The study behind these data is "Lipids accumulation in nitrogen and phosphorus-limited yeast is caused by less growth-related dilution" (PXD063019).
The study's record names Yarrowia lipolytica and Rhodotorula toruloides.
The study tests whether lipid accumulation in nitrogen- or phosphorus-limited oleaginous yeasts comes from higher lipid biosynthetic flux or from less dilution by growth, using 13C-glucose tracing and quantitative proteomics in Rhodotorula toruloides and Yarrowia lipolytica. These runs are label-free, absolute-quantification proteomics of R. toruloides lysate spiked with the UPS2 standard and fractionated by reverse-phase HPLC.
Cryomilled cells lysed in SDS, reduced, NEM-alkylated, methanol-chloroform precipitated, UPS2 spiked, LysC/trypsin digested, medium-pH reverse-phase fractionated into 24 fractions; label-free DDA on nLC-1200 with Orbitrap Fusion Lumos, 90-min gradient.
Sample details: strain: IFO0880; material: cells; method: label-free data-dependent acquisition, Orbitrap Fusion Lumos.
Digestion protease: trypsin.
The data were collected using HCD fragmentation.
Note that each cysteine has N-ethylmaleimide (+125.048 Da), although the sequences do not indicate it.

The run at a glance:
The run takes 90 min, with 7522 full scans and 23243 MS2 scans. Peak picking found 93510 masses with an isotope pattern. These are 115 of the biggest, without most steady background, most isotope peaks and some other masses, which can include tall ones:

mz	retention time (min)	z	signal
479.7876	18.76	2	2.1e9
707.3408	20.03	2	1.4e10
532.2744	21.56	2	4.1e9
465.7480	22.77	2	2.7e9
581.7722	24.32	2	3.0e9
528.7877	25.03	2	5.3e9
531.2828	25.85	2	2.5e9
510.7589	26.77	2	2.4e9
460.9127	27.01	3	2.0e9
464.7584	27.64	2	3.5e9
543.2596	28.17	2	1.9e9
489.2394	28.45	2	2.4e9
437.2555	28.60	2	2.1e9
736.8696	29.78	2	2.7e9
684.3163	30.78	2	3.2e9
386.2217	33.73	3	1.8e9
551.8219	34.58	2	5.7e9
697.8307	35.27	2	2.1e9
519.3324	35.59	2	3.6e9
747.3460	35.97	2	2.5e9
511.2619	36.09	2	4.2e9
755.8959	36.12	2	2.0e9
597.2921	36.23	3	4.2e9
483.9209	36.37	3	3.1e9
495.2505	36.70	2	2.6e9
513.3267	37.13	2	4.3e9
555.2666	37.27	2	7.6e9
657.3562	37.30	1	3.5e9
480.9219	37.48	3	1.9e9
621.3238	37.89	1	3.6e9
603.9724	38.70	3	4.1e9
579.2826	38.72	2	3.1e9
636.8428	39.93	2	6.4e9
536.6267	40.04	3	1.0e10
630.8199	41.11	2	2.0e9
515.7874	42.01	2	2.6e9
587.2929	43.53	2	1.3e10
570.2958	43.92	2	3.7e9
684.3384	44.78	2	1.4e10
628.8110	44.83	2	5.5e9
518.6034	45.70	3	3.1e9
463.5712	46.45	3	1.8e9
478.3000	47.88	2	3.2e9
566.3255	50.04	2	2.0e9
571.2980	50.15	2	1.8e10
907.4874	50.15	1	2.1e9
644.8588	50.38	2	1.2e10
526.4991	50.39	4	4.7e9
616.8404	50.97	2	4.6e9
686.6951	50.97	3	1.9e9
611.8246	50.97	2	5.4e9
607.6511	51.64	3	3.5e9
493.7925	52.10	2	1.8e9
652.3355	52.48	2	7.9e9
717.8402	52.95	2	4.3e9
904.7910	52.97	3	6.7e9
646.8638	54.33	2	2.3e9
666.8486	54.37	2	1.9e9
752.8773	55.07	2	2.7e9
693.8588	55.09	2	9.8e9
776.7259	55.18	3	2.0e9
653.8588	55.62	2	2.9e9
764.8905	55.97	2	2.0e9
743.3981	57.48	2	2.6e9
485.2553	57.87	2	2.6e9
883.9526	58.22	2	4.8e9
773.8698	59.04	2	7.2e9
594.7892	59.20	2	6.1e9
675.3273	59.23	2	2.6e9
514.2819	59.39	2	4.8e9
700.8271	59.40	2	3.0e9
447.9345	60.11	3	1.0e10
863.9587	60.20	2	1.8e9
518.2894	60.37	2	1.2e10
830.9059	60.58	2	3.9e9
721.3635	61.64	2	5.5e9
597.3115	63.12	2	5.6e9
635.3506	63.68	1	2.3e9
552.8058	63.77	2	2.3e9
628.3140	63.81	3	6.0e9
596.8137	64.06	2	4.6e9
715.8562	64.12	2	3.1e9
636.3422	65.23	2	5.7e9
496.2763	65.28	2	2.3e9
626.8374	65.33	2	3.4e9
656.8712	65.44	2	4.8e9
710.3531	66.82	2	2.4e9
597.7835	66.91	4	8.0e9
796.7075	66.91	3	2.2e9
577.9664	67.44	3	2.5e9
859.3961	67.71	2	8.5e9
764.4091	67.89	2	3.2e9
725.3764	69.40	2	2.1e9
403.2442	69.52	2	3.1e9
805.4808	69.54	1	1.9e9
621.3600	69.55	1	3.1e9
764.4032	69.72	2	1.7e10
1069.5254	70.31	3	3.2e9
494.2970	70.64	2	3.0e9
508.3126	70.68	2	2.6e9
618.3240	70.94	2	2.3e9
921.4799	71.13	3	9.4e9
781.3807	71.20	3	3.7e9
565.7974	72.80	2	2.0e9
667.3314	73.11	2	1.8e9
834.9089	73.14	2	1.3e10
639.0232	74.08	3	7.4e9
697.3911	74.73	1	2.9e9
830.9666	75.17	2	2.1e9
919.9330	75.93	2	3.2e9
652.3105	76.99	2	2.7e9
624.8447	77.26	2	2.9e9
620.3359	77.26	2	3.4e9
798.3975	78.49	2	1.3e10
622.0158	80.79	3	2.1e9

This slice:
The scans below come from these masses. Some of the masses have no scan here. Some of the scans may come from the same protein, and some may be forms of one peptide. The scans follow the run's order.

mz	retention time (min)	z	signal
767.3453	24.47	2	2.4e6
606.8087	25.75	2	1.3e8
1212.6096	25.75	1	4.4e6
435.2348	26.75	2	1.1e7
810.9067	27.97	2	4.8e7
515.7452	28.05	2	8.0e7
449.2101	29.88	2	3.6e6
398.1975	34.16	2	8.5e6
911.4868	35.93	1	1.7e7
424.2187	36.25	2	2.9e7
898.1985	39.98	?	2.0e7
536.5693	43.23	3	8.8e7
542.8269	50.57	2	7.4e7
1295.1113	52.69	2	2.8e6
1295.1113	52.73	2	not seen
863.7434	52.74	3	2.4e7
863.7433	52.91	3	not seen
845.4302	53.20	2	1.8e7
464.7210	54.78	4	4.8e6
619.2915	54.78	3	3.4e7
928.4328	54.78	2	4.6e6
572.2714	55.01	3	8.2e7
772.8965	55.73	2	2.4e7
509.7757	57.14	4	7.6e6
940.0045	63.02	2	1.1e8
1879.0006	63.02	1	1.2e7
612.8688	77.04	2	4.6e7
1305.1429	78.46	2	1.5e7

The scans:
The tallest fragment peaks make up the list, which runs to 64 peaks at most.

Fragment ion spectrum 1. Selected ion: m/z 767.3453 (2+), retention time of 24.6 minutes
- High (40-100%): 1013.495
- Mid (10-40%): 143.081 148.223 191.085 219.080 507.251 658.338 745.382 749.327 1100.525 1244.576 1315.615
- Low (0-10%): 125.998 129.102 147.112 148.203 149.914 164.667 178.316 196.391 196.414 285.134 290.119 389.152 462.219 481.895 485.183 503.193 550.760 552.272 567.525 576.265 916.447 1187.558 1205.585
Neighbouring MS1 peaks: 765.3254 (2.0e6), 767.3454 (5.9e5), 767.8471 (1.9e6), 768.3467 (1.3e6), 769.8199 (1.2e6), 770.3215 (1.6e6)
Suggested sequence: SMAGSSPGNSPVEGEK, probability 99%
Source protein: Uncharacterized protein (AAT19DRAFT_9027, A0A2T0AIY8)
Peak assignments: 1013.495 (y10); 1100.525 (y11); 507.251 (y10 2+); 658.338 (y6); 1244.576 (y13); 191.085 (a2); 1315.615 (y14); 219.080 (b2); 745.382 (y7); 1187.558 (y12); 916.447 (y9); 503.193 (b6-H2O); 550.760 (y11 2+); 462.219 (y4); 290.119 (b3); 129.102 (y1-H2O); 147.112 (y1)

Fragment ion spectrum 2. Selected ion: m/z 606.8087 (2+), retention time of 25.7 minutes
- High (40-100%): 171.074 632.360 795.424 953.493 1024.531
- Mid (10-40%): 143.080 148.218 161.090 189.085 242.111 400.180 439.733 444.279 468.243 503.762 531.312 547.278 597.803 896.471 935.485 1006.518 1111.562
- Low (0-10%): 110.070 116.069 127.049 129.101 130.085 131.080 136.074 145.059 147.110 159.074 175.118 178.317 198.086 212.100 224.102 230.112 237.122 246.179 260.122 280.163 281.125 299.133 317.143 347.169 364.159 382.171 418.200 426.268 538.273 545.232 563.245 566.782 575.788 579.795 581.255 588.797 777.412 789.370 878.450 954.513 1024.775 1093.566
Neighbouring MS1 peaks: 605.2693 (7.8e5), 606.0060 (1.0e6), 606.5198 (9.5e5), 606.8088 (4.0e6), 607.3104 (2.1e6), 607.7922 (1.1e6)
Suggested sequence: TSAGTYTSPTVK, probability 99%
Source protein: Chitin biosynthesis protein (AAT19DRAFT_16077, A0A2T0A5M8)
Peak assignments: 953.493 (y9); 1024.531 (y10); 795.424 (y7); 632.360 (y6); 171.074 (b2-H2O); 242.111 (b3-H2O); 161.090 (a2); 189.085 (b2); 444.279 (y4); 896.471 (y8); 503.762 (y10-H2O 2+); 597.803 (precursor-H2O 2+); 531.312 (y5); 439.733 (y8-H2O 2+); 468.243 (y9-H2O 2+); 935.485 (y9-H2O); 547.278 (y11-H2O 2+); 1006.518 (y10-H2O); 1111.562 (y11); 400.180 (b5-H2O); 299.133 (b4-H2O); 147.110 (y1); 159.074 (int SA); 136.074 (immonium Y); 317.143 (b4); 563.245 (b6-H2O); 1093.566 (y11-H2O); 246.179 (y2); 131.080 (int SA-CO); 260.122 (b3); 129.101 (y1-H2O); 777.412 (y7-H2O); 230.112 (int AGT); 426.268 (y4-H2O); 581.255 (b6); 878.450 (y8-H2O); 130.085 (y1-NH3)

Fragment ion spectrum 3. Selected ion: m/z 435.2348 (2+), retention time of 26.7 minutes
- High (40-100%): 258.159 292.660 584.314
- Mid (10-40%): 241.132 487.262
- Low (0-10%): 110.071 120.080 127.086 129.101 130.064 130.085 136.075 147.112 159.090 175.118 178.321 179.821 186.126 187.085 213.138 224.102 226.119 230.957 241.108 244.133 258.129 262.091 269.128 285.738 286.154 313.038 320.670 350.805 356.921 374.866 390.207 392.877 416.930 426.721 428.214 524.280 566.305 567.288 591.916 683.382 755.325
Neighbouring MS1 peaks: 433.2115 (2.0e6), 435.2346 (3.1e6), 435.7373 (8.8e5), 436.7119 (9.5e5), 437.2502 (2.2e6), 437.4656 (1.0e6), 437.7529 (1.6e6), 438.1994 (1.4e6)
Suggested sequence: WVPPSQR, probability 99%
Source protein: Eukaryotic translation initiation factor 3 subunit A (TIF32, A0A2T0A436)
Peak assignments: 292.660 (y5 2+); 584.314 (y5); 258.159 (a2); 487.262 (y4); 286.154 (b2); 175.118 (y1); 244.133 (y4 2+); 159.090 (immonium W); 567.288 (b5); 390.207 (y3); 683.382 (y6); 566.305 (y5-H2O); 426.721 (precursor-NH3 2+)

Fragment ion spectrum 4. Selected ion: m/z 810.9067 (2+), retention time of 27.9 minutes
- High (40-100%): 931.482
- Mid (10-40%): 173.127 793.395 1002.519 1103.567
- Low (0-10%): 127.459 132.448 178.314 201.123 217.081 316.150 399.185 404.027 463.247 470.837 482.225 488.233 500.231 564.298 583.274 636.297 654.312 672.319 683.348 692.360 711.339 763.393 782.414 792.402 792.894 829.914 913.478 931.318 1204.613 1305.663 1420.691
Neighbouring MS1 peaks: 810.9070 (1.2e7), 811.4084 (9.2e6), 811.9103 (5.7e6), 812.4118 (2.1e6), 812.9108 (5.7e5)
Suggested sequence: SLDTTTAPAAQTGTASK, probability 99%
Source protein: UTP--glucose-1-phosphate uridylyltransferase (RHTO0S_02e00452g, A0A061AFK2)
Peak assignments: 931.482 (y10); 1103.567 (y12); 1002.519 (y11); 173.127 (a2); 1204.613 (y13); 672.319 (b7-H2O); 316.150 (b3); 564.298 (y6); 913.478 (y10-H2O); 500.231 (b5-H2O); 217.081 (int DT); 763.393 (y8); 1305.663 (y14); 201.123 (b2); 1420.691 (y15); 463.247 (y5); 399.185 (b4-H2O); 692.360 (y7)

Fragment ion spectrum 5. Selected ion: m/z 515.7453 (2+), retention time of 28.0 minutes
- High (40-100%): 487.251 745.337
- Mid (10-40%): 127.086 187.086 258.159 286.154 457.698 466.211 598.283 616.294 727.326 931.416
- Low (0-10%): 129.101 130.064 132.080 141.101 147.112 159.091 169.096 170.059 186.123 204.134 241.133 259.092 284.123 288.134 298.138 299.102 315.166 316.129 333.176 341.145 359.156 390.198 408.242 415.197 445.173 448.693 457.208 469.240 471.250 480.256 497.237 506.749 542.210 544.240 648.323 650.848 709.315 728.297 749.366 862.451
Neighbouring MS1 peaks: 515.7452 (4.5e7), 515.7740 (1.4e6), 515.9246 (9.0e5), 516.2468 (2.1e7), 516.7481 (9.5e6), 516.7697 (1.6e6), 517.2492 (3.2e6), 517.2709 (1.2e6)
Suggested sequence: VWEEPGEGK, probability 99%
Source protein: Mannosyltransferase (FGENESH: predicted gene_1.601, A0A0K3C8B8)
Peak assignments: 745.337 (y7); 487.251 (y5); 286.154 (b2); 258.159 (a2); 931.416 (y8); 457.698 (y8-NH3 2+); 727.326 (y7-H2O); 616.294 (y6); 466.211 (y8 2+); 598.283 (y6-H2O); 204.134 (y2); 159.091 (immonium W); 469.240 (y5-H2O); 284.123 (int EPG); 415.197 (b3); 316.129 (int WE); 445.173 (int WEE); 390.198 (y4); 341.145 (int PGEG); 544.240 (b4); 259.092 (int EE); 147.112 (y1); 129.101 (y1-H2O); 333.176 (y3); 186.123 (y2-H2O); 288.134 (int WE-CO); 457.208 (y8-H2O 2+); 315.166 (y3-H2O)

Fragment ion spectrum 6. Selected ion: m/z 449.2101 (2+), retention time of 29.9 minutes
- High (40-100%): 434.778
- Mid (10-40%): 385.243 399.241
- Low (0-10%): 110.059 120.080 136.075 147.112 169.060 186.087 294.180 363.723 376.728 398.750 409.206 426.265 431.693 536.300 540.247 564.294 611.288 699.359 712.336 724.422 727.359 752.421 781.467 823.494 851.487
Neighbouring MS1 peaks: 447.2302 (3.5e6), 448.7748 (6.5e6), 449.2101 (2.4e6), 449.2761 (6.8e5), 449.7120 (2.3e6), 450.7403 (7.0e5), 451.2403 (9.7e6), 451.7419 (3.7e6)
Suggested sequence: GQTAMDFK, probability 90%
Source protein: UTP--glucose-1-phosphate uridylyltransferase (RHTO0S_02e00452g, A0A061AFK2)
Peak assignments: 712.336 (y6); 294.180 (y2); 611.288 (y5); 186.087 (b2); 120.080 (immonium F); 169.060 (b2-NH3); 409.206 (y3); 540.247 (y4); 147.112 (y1)

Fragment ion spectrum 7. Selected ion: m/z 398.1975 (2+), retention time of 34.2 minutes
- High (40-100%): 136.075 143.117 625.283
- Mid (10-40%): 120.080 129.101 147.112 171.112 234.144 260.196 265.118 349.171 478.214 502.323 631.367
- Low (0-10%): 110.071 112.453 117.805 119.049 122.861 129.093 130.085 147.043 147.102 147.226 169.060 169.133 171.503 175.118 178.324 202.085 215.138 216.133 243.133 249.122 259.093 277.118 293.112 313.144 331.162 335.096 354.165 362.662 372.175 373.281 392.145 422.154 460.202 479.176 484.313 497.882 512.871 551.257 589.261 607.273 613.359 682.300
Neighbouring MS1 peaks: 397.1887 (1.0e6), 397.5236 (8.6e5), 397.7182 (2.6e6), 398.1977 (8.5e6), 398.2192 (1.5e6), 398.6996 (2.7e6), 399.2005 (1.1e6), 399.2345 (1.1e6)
Suggested sequence: GLFEDSK, probability 55%; or GIFEDSK, probability 30%
These differ only by I and L, which have the same mass.
Source protein: Mannosyltransferase (FGENESH: predicted gene_1.601, A0A0K3C8B8)
Peak assignments, assuming the first: 143.117 (a2); 625.283 (y5); 234.144 (y2); 120.080 (immonium F); 349.171 (y3); 147.112 (y1); 478.214 (y4); 129.101 (y1-H2O); 171.112 (b2); 130.085 (y1-NH3); 249.122 (int FE-CO); 313.144 (y5 2+); 460.202 (y4-H2O); 277.118 (int FE); 392.145 (int FED); 607.273 (y5-H2O); 216.133 (y2-H2O); 479.176 (int FEDS); 331.162 (y3-H2O)

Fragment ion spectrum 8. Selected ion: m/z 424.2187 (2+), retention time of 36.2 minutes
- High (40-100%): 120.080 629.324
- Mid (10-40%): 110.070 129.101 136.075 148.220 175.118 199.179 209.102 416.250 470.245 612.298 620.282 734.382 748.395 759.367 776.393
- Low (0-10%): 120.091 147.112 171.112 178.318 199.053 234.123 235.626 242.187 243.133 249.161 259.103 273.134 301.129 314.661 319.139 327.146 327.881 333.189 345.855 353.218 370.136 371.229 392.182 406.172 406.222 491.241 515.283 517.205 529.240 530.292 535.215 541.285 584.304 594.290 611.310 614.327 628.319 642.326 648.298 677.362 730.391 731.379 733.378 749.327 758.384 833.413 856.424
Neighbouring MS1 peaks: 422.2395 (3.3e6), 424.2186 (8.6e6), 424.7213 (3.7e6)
Suggested sequence: unidentified

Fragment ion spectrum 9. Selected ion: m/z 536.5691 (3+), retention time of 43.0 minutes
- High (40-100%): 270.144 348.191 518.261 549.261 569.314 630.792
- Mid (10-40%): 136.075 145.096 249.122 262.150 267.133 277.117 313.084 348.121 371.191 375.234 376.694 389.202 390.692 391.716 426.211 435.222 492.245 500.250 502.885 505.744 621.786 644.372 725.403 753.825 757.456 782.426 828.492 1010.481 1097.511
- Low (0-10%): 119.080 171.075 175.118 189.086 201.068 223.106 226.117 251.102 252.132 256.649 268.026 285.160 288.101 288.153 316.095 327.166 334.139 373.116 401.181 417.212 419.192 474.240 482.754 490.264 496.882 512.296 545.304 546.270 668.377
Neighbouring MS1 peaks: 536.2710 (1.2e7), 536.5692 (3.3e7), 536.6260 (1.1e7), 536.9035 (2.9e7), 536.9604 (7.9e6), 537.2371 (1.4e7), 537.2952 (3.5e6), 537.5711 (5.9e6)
Suggested sequence: no confident match
Seems to contain ions of: ERPYPHAIVAGIER/3 at m/z 536.63, with 175.118 (y1); 545.304 (y5); 546.270 (b4); 644.372 (y6); 757.456 (y7); 828.492 (y8)

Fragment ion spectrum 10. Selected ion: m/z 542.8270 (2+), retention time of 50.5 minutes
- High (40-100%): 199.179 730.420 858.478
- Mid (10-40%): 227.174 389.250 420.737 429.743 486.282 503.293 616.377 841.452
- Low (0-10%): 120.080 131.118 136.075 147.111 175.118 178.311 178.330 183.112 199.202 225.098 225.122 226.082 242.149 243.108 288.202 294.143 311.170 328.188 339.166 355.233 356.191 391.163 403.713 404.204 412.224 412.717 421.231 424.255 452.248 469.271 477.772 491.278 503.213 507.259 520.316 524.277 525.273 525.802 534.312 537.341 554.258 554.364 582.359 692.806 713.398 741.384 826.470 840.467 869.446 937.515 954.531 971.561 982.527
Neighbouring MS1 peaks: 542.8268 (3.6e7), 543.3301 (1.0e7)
Suggested sequence: LLQNLNTLR, probability 99%
Source protein: BY PROTMAP: gi|472582869|gb|EMS20540.1| 26S proteasome regulatory subunit N9 [Rhodosporidium toruloides NP11] gi|647402130|emb|CDR48438.1| RHTO0S17e03620g1_1 [Rhodosporidium toruloides] (FGENESH: predicted gene_13.1, A0A0K3CPD0)
Peak assignments: 858.478 (y7); 730.420 (y6); 199.179 (a2); 420.737 (y7-H2O 2+); 503.293 (y4); 227.174 (b2); 841.452 (y7-NH3); 616.377 (y5); 429.743 (y7 2+); 389.250 (y3); 486.282 (y8 2+); 971.561 (y8); 175.118 (y1); 421.231 (y7-NH3 2+); 242.149 (int LQ); 355.233 (b3); 288.202 (y2); 469.271 (b4); 534.312 (precursor-NH3 2+); 477.772 (y8-NH3 2+); 243.108 (int QN); 713.398 (y6-NH3); 840.467 (y7-H2O); 356.191 (int LQN); 452.248 (b4-NH3); 954.531 (y8-NH3); 582.359 (b5); 554.364 (a5)

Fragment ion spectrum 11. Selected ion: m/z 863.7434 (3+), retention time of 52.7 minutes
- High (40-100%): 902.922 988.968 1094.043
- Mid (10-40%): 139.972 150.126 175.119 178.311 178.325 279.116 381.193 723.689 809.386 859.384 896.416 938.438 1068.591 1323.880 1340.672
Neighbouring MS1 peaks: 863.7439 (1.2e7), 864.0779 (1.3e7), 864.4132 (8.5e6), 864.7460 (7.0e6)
Suggested sequence: DSLSPLTASGGLNQSGAHSPYGETSR, probability 90%
Source protein: Proteophosphoglycan ppg4 (AAT19DRAFT_15538, A0A2T0A7H0)
Peak assignments: 1094.043 (y22 2+); 988.968 (y20 2+); 902.922 (y18 2+); 938.438 (y19 2+); 809.386 (y7); 896.416 (y8); 175.119 (y1)

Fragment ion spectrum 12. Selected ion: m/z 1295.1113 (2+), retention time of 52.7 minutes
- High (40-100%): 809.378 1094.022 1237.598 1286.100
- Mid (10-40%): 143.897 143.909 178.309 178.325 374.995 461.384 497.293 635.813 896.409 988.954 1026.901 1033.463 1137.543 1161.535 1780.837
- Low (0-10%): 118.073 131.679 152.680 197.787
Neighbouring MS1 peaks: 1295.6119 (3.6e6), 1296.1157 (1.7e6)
Same neutral mass as scan 11, in a different charge state and at about the same time. Recurring here: scan 11's y7, y8, y20 2+ and y22 2+.
Suggested sequence: DSLSPLTASGGLNQSGAHSPYGETSR, probability 90%
Source protein: Proteophosphoglycan ppg4 (AAT19DRAFT_15538, A0A2T0A7H0)
Peak assignments: 1094.022 (y22 2+); 809.378 (y7); 1237.598 (y25 2+); 1286.100 (precursor-H2O 2+); 1033.463 (y9); 1137.543 (y23 2+); 988.954 (y20 2+); 896.409 (y8); 1780.837 (b19); 1161.535 (y11)

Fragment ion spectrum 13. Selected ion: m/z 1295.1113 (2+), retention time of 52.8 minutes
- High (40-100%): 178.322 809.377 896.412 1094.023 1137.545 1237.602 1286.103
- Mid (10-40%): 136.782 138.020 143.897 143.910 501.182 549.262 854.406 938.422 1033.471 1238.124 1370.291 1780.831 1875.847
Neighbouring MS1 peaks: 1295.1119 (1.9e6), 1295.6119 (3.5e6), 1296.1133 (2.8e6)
Same precursor as scan 12 and at about the same time. The peaks in common include scan 12's b19, y7, y8, y9, y22 2+, y23 2+ and y25 2+.
Suggested sequence: DSLSPLTASGGLNQSGAHSPYGETSR, probability 90%
Source protein: Proteophosphoglycan ppg4 (AAT19DRAFT_15538, A0A2T0A7H0)
Peak assignments: 1094.023 (y22 2+); 1286.103 (precursor-H2O 2+); 1237.602 (y25 2+); 809.377 (y7); 1137.545 (y23 2+); 896.412 (y8); 1875.847 (y19); 1033.471 (y9); 549.262 (y5); 1780.831 (b19); 938.422 (y19 2+)

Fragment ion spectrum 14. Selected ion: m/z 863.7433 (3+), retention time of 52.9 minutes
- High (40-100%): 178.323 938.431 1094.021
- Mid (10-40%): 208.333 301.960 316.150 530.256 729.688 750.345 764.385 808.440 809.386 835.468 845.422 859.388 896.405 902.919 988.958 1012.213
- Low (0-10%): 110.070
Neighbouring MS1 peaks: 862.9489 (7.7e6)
The same neutral mass as scan 12, at another charge and at about the same time. Shared peaks include scan 12's y7, y8, y20 2+ and y22 2+.
Suggested sequence: DSLSPLTASGGLNQSGAHSPYGETSR, probability 90%
Source protein: Proteophosphoglycan ppg4 (AAT19DRAFT_15538, A0A2T0A7H0)
Peak assignments: 1094.021 (y22 2+); 938.431 (y19 2+); 902.919 (y18 2+); 988.958 (y20 2+); 316.150 (b3); 859.388 (y17 2+); 896.405 (y8); 809.386 (y7); 110.070 (immonium H)

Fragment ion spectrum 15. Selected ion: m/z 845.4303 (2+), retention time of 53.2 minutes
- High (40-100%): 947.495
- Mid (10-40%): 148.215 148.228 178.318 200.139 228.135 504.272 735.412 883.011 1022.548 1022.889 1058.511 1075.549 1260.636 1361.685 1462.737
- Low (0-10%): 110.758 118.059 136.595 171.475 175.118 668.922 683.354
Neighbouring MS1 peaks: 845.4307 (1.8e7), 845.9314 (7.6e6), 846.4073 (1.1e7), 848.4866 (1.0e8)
Suggested sequence: NLTTGQQPDNYILGR, probability 99%
Source protein: SGF29 tudor-like domain-domain containing protein (AAT19DRAFT_13439, A0A2T0AEJ1)
Peak assignments: 947.495 (y8); 1260.636 (y11); 1361.685 (y12); 1075.549 (y9); 228.135 (b2); 200.139 (a2); 1462.737 (y13); 1058.511 (y9-NH3); 735.412 (y6); 175.118 (y1)

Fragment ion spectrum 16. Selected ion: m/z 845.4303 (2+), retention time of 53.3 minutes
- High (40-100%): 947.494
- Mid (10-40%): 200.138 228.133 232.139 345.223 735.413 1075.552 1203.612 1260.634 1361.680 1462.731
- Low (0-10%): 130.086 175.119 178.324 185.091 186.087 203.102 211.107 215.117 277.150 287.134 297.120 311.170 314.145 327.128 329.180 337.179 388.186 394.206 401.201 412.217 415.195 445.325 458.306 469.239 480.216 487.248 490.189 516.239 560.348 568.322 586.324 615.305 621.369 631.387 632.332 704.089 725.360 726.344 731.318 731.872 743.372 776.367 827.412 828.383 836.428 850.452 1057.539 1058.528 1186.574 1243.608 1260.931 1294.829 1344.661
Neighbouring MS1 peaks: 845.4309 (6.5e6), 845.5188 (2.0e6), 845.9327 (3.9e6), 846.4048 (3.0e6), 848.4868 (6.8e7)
The same precursor as scan 15 and at about the same time. The peaks in common include that scan's b2, y1, y6, y8, y9, y11, y12 and y13.
Suggested sequence: NLTTGQQPDNYILGR, probability 99%
Source protein: SGF29 tudor-like domain-domain containing protein (AAT19DRAFT_13439, A0A2T0AEJ1)
Peak assignments: 947.494 (y8); 1361.680 (y12); 1260.634 (y11); 1075.552 (y9); 1462.731 (y13); 200.138 (a2); 228.133 (b2); 735.413 (y6); 345.223 (y3); 232.139 (y2); 1203.612 (y10); 412.217 (b4-H2O); 743.372 (b7); 329.180 (b3); 458.306 (y4); 1058.528 (y9-NH3); 1186.574 (y10-NH3); 185.091 (int TT-H2O); 311.170 (b3-H2O); 415.195 (int TGQQ); 175.119 (y1); 621.369 (y5); 836.428 (precursor-H2O 2+); 1057.539 (y9-H2O); 850.452 (y7); 1243.608 (y11-NH3); 725.360 (b7-H2O); 186.087 (int GQ); 203.102 (int TT); 469.239 (b5-H2O); 1344.661 (y12-NH3); 314.145 (int GQQ); 211.107 (b2-NH3); 731.872 (y13 2+); 487.248 (b5); 726.344 (b7-NH3); 287.134 (int TGQ); 615.305 (b6); 327.128 (int PDN); 215.117 (y2-NH3); 490.189 (int PDNY)

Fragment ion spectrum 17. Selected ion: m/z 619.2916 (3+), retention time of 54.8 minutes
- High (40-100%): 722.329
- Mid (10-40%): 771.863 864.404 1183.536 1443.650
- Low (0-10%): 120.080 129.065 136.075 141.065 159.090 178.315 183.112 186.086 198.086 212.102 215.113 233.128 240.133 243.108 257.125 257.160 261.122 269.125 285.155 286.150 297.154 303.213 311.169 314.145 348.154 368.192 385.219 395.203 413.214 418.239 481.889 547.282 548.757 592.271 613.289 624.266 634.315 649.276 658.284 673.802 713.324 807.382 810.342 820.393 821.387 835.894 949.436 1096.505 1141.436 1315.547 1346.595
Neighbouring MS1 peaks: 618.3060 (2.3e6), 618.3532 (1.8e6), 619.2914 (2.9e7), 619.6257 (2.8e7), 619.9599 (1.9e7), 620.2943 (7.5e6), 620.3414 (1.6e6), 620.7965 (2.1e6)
Suggested sequence: GAGGAVPYSFEWSEDRK, probability 99%
Source protein: Uncharacterized protein (AAT19DRAFT_9753, A0A2T0A0T6)
Peak assignments: 722.329 (y11 2+); 864.404 (y15 2+); 771.863 (y12 2+); 1443.650 (y11); 1183.536 (y9); 186.086 (b3); 314.145 (b5); 613.289 (precursor-H2O 3+); 820.393 (y6); 129.065 (b2); 233.128 (int PY-CO); 385.219 (a6); 713.324 (y11-H2O 2+); 949.436 (y7); 634.315 (y5); 835.894 (y14 2+); 286.150 (a5); 1096.505 (y8); 807.382 (y13 2+); 285.155 (int GGAV); 303.213 (y2); 1346.595 (y10); 673.802 (y10 2+); 413.214 (b6); 243.108 (b4); 261.122 (int PY); 592.271 (y9 2+); 395.203 (b6-H2O); 348.154 (int PYS); 624.266 (int PYSFE); 215.113 (a4); 136.075 (immonium Y); 418.239 (y3); 547.282 (y4); 159.090 (immonium W); 810.342 (int PYSFEW); 120.080 (immonium F); 548.757 (y8 2+); 257.125 (int AGGA)

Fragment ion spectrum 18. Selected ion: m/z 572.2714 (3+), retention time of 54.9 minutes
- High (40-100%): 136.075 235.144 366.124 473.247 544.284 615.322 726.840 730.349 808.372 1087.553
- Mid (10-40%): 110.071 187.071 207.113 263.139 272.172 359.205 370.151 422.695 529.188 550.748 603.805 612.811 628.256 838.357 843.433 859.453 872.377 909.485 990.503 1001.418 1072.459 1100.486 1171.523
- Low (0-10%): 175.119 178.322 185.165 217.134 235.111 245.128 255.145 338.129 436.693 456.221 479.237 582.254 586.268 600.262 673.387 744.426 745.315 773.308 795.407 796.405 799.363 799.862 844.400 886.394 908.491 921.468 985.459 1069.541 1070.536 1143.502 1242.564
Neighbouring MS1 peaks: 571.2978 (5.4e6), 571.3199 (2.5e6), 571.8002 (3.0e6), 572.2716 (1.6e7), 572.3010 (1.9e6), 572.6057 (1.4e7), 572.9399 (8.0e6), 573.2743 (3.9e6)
Suggested sequence: VYCHPFLDAANSPR, probability 99%
Source protein: Mannosyltransferase (FGENESH: predicted gene_1.601, A0A0K3C8B8)
Peak assignments: 473.247 (y4); 1087.553 (y10); 808.372 (y13 2+); 544.284 (y5); 730.349 (y7); 235.144 (a2); 615.322 (y6); 136.075 (immonium Y); 366.124 (int CH); 726.840 (y12 2+); 1100.486 (b8); 529.188 (int YCH); 1171.523 (b9); 359.205 (y3); 843.433 (y8); 872.377 (b6); 110.071 (immonium H); 612.811 (y11 2+); 550.748 (b8 2+); 263.139 (b2); 628.256 (b4); 603.805 (y11-H2O 2+); 272.172 (y2); 990.503 (y9); 187.071 (int DA); 600.262 (a4); 985.459 (b7); 338.129 (int CH-CO); 456.221 (y4-NH3); 175.119 (y1); 245.128 (b2-H2O); 799.862 (y13-NH3 2+); 586.268 (b9 2+); 1070.536 (y10-NH3); 1242.564 (b10); 436.693 (b6 2+); 799.363 (y13-H2O 2+); 255.145 (y2-NH3); 1069.541 (y10-H2O)

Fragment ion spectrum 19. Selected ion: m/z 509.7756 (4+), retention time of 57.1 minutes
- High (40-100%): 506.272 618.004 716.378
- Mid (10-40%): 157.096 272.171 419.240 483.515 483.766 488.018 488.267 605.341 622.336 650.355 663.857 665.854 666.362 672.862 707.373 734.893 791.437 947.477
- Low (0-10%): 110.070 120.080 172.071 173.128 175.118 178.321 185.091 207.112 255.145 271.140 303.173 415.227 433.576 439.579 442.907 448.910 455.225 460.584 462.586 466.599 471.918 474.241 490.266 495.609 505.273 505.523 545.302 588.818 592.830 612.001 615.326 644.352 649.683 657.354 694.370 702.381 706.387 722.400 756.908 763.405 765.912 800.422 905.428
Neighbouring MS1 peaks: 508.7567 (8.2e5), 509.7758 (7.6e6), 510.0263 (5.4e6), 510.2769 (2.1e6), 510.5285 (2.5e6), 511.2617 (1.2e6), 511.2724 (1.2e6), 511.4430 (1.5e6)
Suggested sequence: SPGNVLHFRPAPGTVSFPR, probability 99%
Source protein: RHTO0S04e07910g1_1 (RHTO0S_04e07910g, A0A061AWB1)
Peak assignments: 506.272 (y4); 618.004 (y17 3+); 716.378 (b14 2+); 707.373 (b14-H2O 2+); 734.893 (y13 2+); 650.355 (y18 3+); 666.362 (y12 2+); 665.854 (b13 2+); 272.171 (y2); 605.341 (y5); 419.240 (y3); 157.096 (a2); 488.018 (y18 4+); 791.437 (y14 2+); 488.267 (y18 4+ iso1); 505.273 (precursor-H2O 4+); 588.818 (b11 2+); 765.912 (b15 2+); 120.080 (immonium F); 505.523 (precursor-NH3 4+); 763.405 (y7); 255.145 (y2-NH3); 185.091 (b2); 175.118 (y1); 800.422 (b16-H2O 2+); 490.266 (y13 3+); 592.830 (y11 2+); 271.140 (int GNV); 303.173 (y5 2+); 455.225 (b5); 110.070 (immonium H); 657.354 (y12-H2O 2+); 172.071 (int GN); 756.908 (b15-H2O 2+); 706.387 (y6)

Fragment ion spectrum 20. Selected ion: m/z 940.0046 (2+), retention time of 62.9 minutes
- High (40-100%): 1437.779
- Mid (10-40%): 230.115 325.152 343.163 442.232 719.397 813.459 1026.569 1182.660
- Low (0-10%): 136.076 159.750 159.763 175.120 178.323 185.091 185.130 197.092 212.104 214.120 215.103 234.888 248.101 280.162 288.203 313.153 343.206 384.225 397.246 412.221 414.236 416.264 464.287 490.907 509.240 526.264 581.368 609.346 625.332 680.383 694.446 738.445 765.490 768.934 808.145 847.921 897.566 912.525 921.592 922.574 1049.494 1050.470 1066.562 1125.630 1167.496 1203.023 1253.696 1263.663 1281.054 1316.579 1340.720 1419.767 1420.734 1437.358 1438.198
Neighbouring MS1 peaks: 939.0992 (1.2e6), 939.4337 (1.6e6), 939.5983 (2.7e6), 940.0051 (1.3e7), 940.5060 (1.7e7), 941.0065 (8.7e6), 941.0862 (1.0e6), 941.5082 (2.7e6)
Suggested sequence: [+42.0106]-ATQVPSAGVNVPTAQQLR, probability 99%
Source protein: Mannosyltransferase (FGENESH: predicted gene_1.601, A0A0K3C8B8)
Peak assignments: 1437.779 (y14); 813.459 (y7); 343.163 (b3); 325.152 (b3-H2O); 719.397 (y14 2+); 1182.660 (y11); 442.232 (b4); 1026.569 (y9); 230.115 (int TQ); 212.104 (int TQ-H2O); 175.120 (y1); 912.525 (y8); 215.103 (b2); 197.092 (b2-H2O); 526.264 (int PTAQQ); 412.221 (int QVPS); 214.120 (int VN); 1253.696 (y12); 768.934 (y15 2+); 1125.630 (y10); 1066.562 (b11); 1340.720 (y13); 1419.767 (y14-H2O); 313.153 (int PSAG); 1420.734 (y14-NH3); 416.264 (y3); 185.091 (int PS); 288.203 (y2); 414.236 (a4)

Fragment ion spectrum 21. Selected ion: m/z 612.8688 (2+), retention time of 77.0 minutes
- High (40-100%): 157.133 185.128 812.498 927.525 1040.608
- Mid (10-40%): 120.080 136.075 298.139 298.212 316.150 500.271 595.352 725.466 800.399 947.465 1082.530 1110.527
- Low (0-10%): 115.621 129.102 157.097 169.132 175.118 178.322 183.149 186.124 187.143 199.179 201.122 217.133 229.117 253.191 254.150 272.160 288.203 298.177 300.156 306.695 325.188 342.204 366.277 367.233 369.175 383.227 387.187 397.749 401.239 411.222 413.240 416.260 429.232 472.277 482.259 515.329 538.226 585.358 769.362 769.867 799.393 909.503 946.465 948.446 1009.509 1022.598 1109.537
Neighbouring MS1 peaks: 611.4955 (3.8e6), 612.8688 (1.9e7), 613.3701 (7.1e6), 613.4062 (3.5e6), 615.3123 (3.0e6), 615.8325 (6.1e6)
Suggested sequence: AILDSLPVQLR, probability 99%
Source protein: Proteophosphoglycan ppg4 (FGENESH: predicted gene_12.175, A0A0K3CKG1)
Peak assignments: 927.525 (y8); 1040.608 (y9); 157.133 (a2); 812.498 (y7); 185.128 (b2); 725.466 (y6); 500.271 (b5); 316.150 (int LDS); 298.139 (int LDS-H2O); 298.212 (b3); 482.259 (b5-H2O); 229.117 (int LD); 201.122 (int SL); 175.118 (y1); 413.240 (b4); 306.695 (y5 2+); 1022.598 (y9-H2O); 342.204 (int ILD); 416.260 (y3); 515.329 (y4); 397.749 (y7-H2O 2+); 298.177 (int SLP); 325.188 (int PVQ); 429.232 (int ILDS); 288.203 (y2); 472.277 (a5)

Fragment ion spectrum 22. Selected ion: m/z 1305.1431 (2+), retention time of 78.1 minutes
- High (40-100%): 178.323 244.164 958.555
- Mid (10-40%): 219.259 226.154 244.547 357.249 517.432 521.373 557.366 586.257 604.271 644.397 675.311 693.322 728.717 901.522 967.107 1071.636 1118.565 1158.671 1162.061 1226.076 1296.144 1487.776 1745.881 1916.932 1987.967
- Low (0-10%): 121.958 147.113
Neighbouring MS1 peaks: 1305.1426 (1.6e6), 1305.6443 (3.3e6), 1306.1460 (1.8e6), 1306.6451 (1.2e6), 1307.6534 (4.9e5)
Suggested sequence: SAQSTFAGNGGGSGGSQSLGGSLSSLLPK, probability 99%
Source protein: BY PROTMAP: gi|342319964|gb|EGU11909.1| Sly41p [Rhodotorula glutinis ATCC 204091] (FGENESH: predicted gene_9.120, A0A0K3CIZ3)
Peak assignments: 244.164 (y2); 958.555 (y10); 644.397 (y6); 357.249 (y3); 1745.881 (y20); 1158.671 (y12); 1916.932 (y22); 1296.144 (precursor-H2O 2+); 1071.636 (y11); 557.366 (y5); 1118.565 (y25 2+); 1162.061 (y26 2+); 604.271 (b6-H2O); 693.322 (b7); 901.522 (y9); 226.154 (y2-H2O); 1987.967 (y23); 675.311 (b7-H2O); 147.113 (y1)

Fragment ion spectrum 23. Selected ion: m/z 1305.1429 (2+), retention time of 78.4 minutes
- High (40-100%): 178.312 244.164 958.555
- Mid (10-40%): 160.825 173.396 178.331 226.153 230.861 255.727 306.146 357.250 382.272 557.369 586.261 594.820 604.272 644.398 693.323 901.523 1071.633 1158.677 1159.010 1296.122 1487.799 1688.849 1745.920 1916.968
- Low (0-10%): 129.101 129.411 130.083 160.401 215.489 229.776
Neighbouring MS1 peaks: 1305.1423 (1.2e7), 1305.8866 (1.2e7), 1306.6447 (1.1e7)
Same precursor as scan 22 and at about the same time. Recurring here: scan 22's y3, y5, y6, y9, y10, y11, y12 and y22.
Suggested sequence: SAQSTFAGNGGGSGGSQSLGGSLSSLLPK, probability 90%
Source protein: BY PROTMAP: gi|342319964|gb|EGU11909.1| Sly41p [Rhodotorula glutinis ATCC 204091] (FGENESH: predicted gene_9.120, A0A0K3CIZ3)
Peak assignments: 244.164 (y2); 958.555 (y10); 1745.920 (y20); 357.250 (y3); 1916.968 (y22); 693.323 (b7); 557.369 (y5); 1487.799 (y16); 1158.677 (y12); 1688.849 (y19); 604.272 (b6-H2O); 1296.122 (precursor-H2O 2+); 644.398 (y6); 1071.633 (y11); 901.523 (y9); 226.153 (y2-H2O); 129.101 (y1-H2O)

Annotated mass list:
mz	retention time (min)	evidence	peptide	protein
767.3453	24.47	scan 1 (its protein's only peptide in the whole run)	SMAGSSPGNSPVEGEK	Uncharacterized protein (A0A2T0AIY8) (rests on one peptide)
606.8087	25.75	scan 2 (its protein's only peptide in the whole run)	TSAGTYTSPTVK	Chitin biosynthesis protein (A0A2T0A5M8) (rests on one peptide)
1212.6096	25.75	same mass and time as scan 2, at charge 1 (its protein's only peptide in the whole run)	TSAGTYTSPTVK	Chitin biosynthesis protein (A0A2T0A5M8) (rests on one peptide)
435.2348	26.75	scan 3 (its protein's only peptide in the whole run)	WVPPSQR	TIF32 (rests on one peptide)
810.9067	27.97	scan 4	SLDTTTAPAAQTGTASK	UTP--glucose-1-phosphate uridylyltransferase (A0A061AFK2)
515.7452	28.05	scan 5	VWEEPGEGK	Mannosyltransferase (A0A0K3C8B8)
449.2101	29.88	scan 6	GQTAMDFK	UTP--glucose-1-phosphate uridylyltransferase (A0A061AFK2)
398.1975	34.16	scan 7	GLFEDSK (I or L uncertain)	Mannosyltransferase (A0A0K3C8B8)
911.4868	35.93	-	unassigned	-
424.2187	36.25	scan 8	unassigned	-
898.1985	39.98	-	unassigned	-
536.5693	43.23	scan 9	unassigned	-
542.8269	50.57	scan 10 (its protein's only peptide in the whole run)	LLQNLNTLR	BY PROTMAP: gi|472582869|gb|EMS20540.1| 26S proteasome regulatory subunit N9 [Rhodosporidium toruloides NP11] gi|647402130|emb|CDR48438.1| RHTO0S17e03620g1_1 [Rhodosporidium toruloides] (A0A0K3CPD0) (rests on one peptide)
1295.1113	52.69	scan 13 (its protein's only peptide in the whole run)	DSLSPLTASGGLNQSGAHSPYGETSR	Proteophosphoglycan ppg4 (A0A2T0A7H0) (rests on one peptide)
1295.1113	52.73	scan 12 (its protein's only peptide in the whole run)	DSLSPLTASGGLNQSGAHSPYGETSR	Proteophosphoglycan ppg4 (A0A2T0A7H0) (rests on one peptide)
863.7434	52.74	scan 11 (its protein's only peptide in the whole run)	DSLSPLTASGGLNQSGAHSPYGETSR	Proteophosphoglycan ppg4 (A0A2T0A7H0) (rests on one peptide)
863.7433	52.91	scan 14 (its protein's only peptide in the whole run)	DSLSPLTASGGLNQSGAHSPYGETSR	Proteophosphoglycan ppg4 (A0A2T0A7H0) (rests on one peptide)
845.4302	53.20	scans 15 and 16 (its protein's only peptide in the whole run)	NLTTGQQPDNYILGR	SGF29 tudor-like domain-domain containing protein (A0A2T0AEJ1) (rests on one peptide)
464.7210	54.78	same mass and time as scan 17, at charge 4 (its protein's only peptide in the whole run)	GAGGAVPYSFEWSEDRK	Uncharacterized protein (A0A2T0A0T6) (rests on one peptide)
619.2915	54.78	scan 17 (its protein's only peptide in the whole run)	GAGGAVPYSFEWSEDRK	Uncharacterized protein (A0A2T0A0T6) (rests on one peptide)
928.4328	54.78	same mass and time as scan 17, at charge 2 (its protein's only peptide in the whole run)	GAGGAVPYSFEWSEDRK	Uncharacterized protein (A0A2T0A0T6) (rests on one peptide)
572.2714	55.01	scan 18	VYCHPFLDAANSPR	Mannosyltransferase (A0A0K3C8B8)
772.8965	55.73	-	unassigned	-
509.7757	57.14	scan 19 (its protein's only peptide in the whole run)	SPGNVLHFRPAPGTVSFPR	RHTO0S04e07910g1_1 (A0A061AWB1) (rests on one peptide)
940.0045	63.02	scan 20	[+42.0106]-ATQVPSAGVNVPTAQQLR	Mannosyltransferase (A0A0K3C8B8)
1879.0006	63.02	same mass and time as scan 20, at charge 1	[+42.0106]-ATQVPSAGVNVPTAQQLR	Mannosyltransferase (A0A0K3C8B8)
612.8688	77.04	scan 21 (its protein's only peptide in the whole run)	AILDSLPVQLR	Proteophosphoglycan ppg4 (A0A0K3CKG1) (rests on one peptide)
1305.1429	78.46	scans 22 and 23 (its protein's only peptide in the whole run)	SAQSTFAGNGGGSGGSQSLGGSLSSLLPK	BY PROTMAP: gi|342319964|gb|EGU11909.1| Sly41p [Rhodotorula glutinis ATCC 204091] (A0A0K3CIZ3) (rests on one peptide)

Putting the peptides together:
- Scans 4 and 6: 2 peptides of UTP--glucose-1-phosphate uridylyltransferase (RHTO0S_02e00452g, A0A061AFK2). These scans cover residues 3-19 and 23-30 of its 510 residues.
- Scans 5, 7, 18 and 20: 4 peptides of Mannosyltransferase (FGENESH: predicted gene_1.601, A0A0K3C8B8). These scans cover residues 2-19, 575-583, 647-660 and 688-694 of its 697 residues.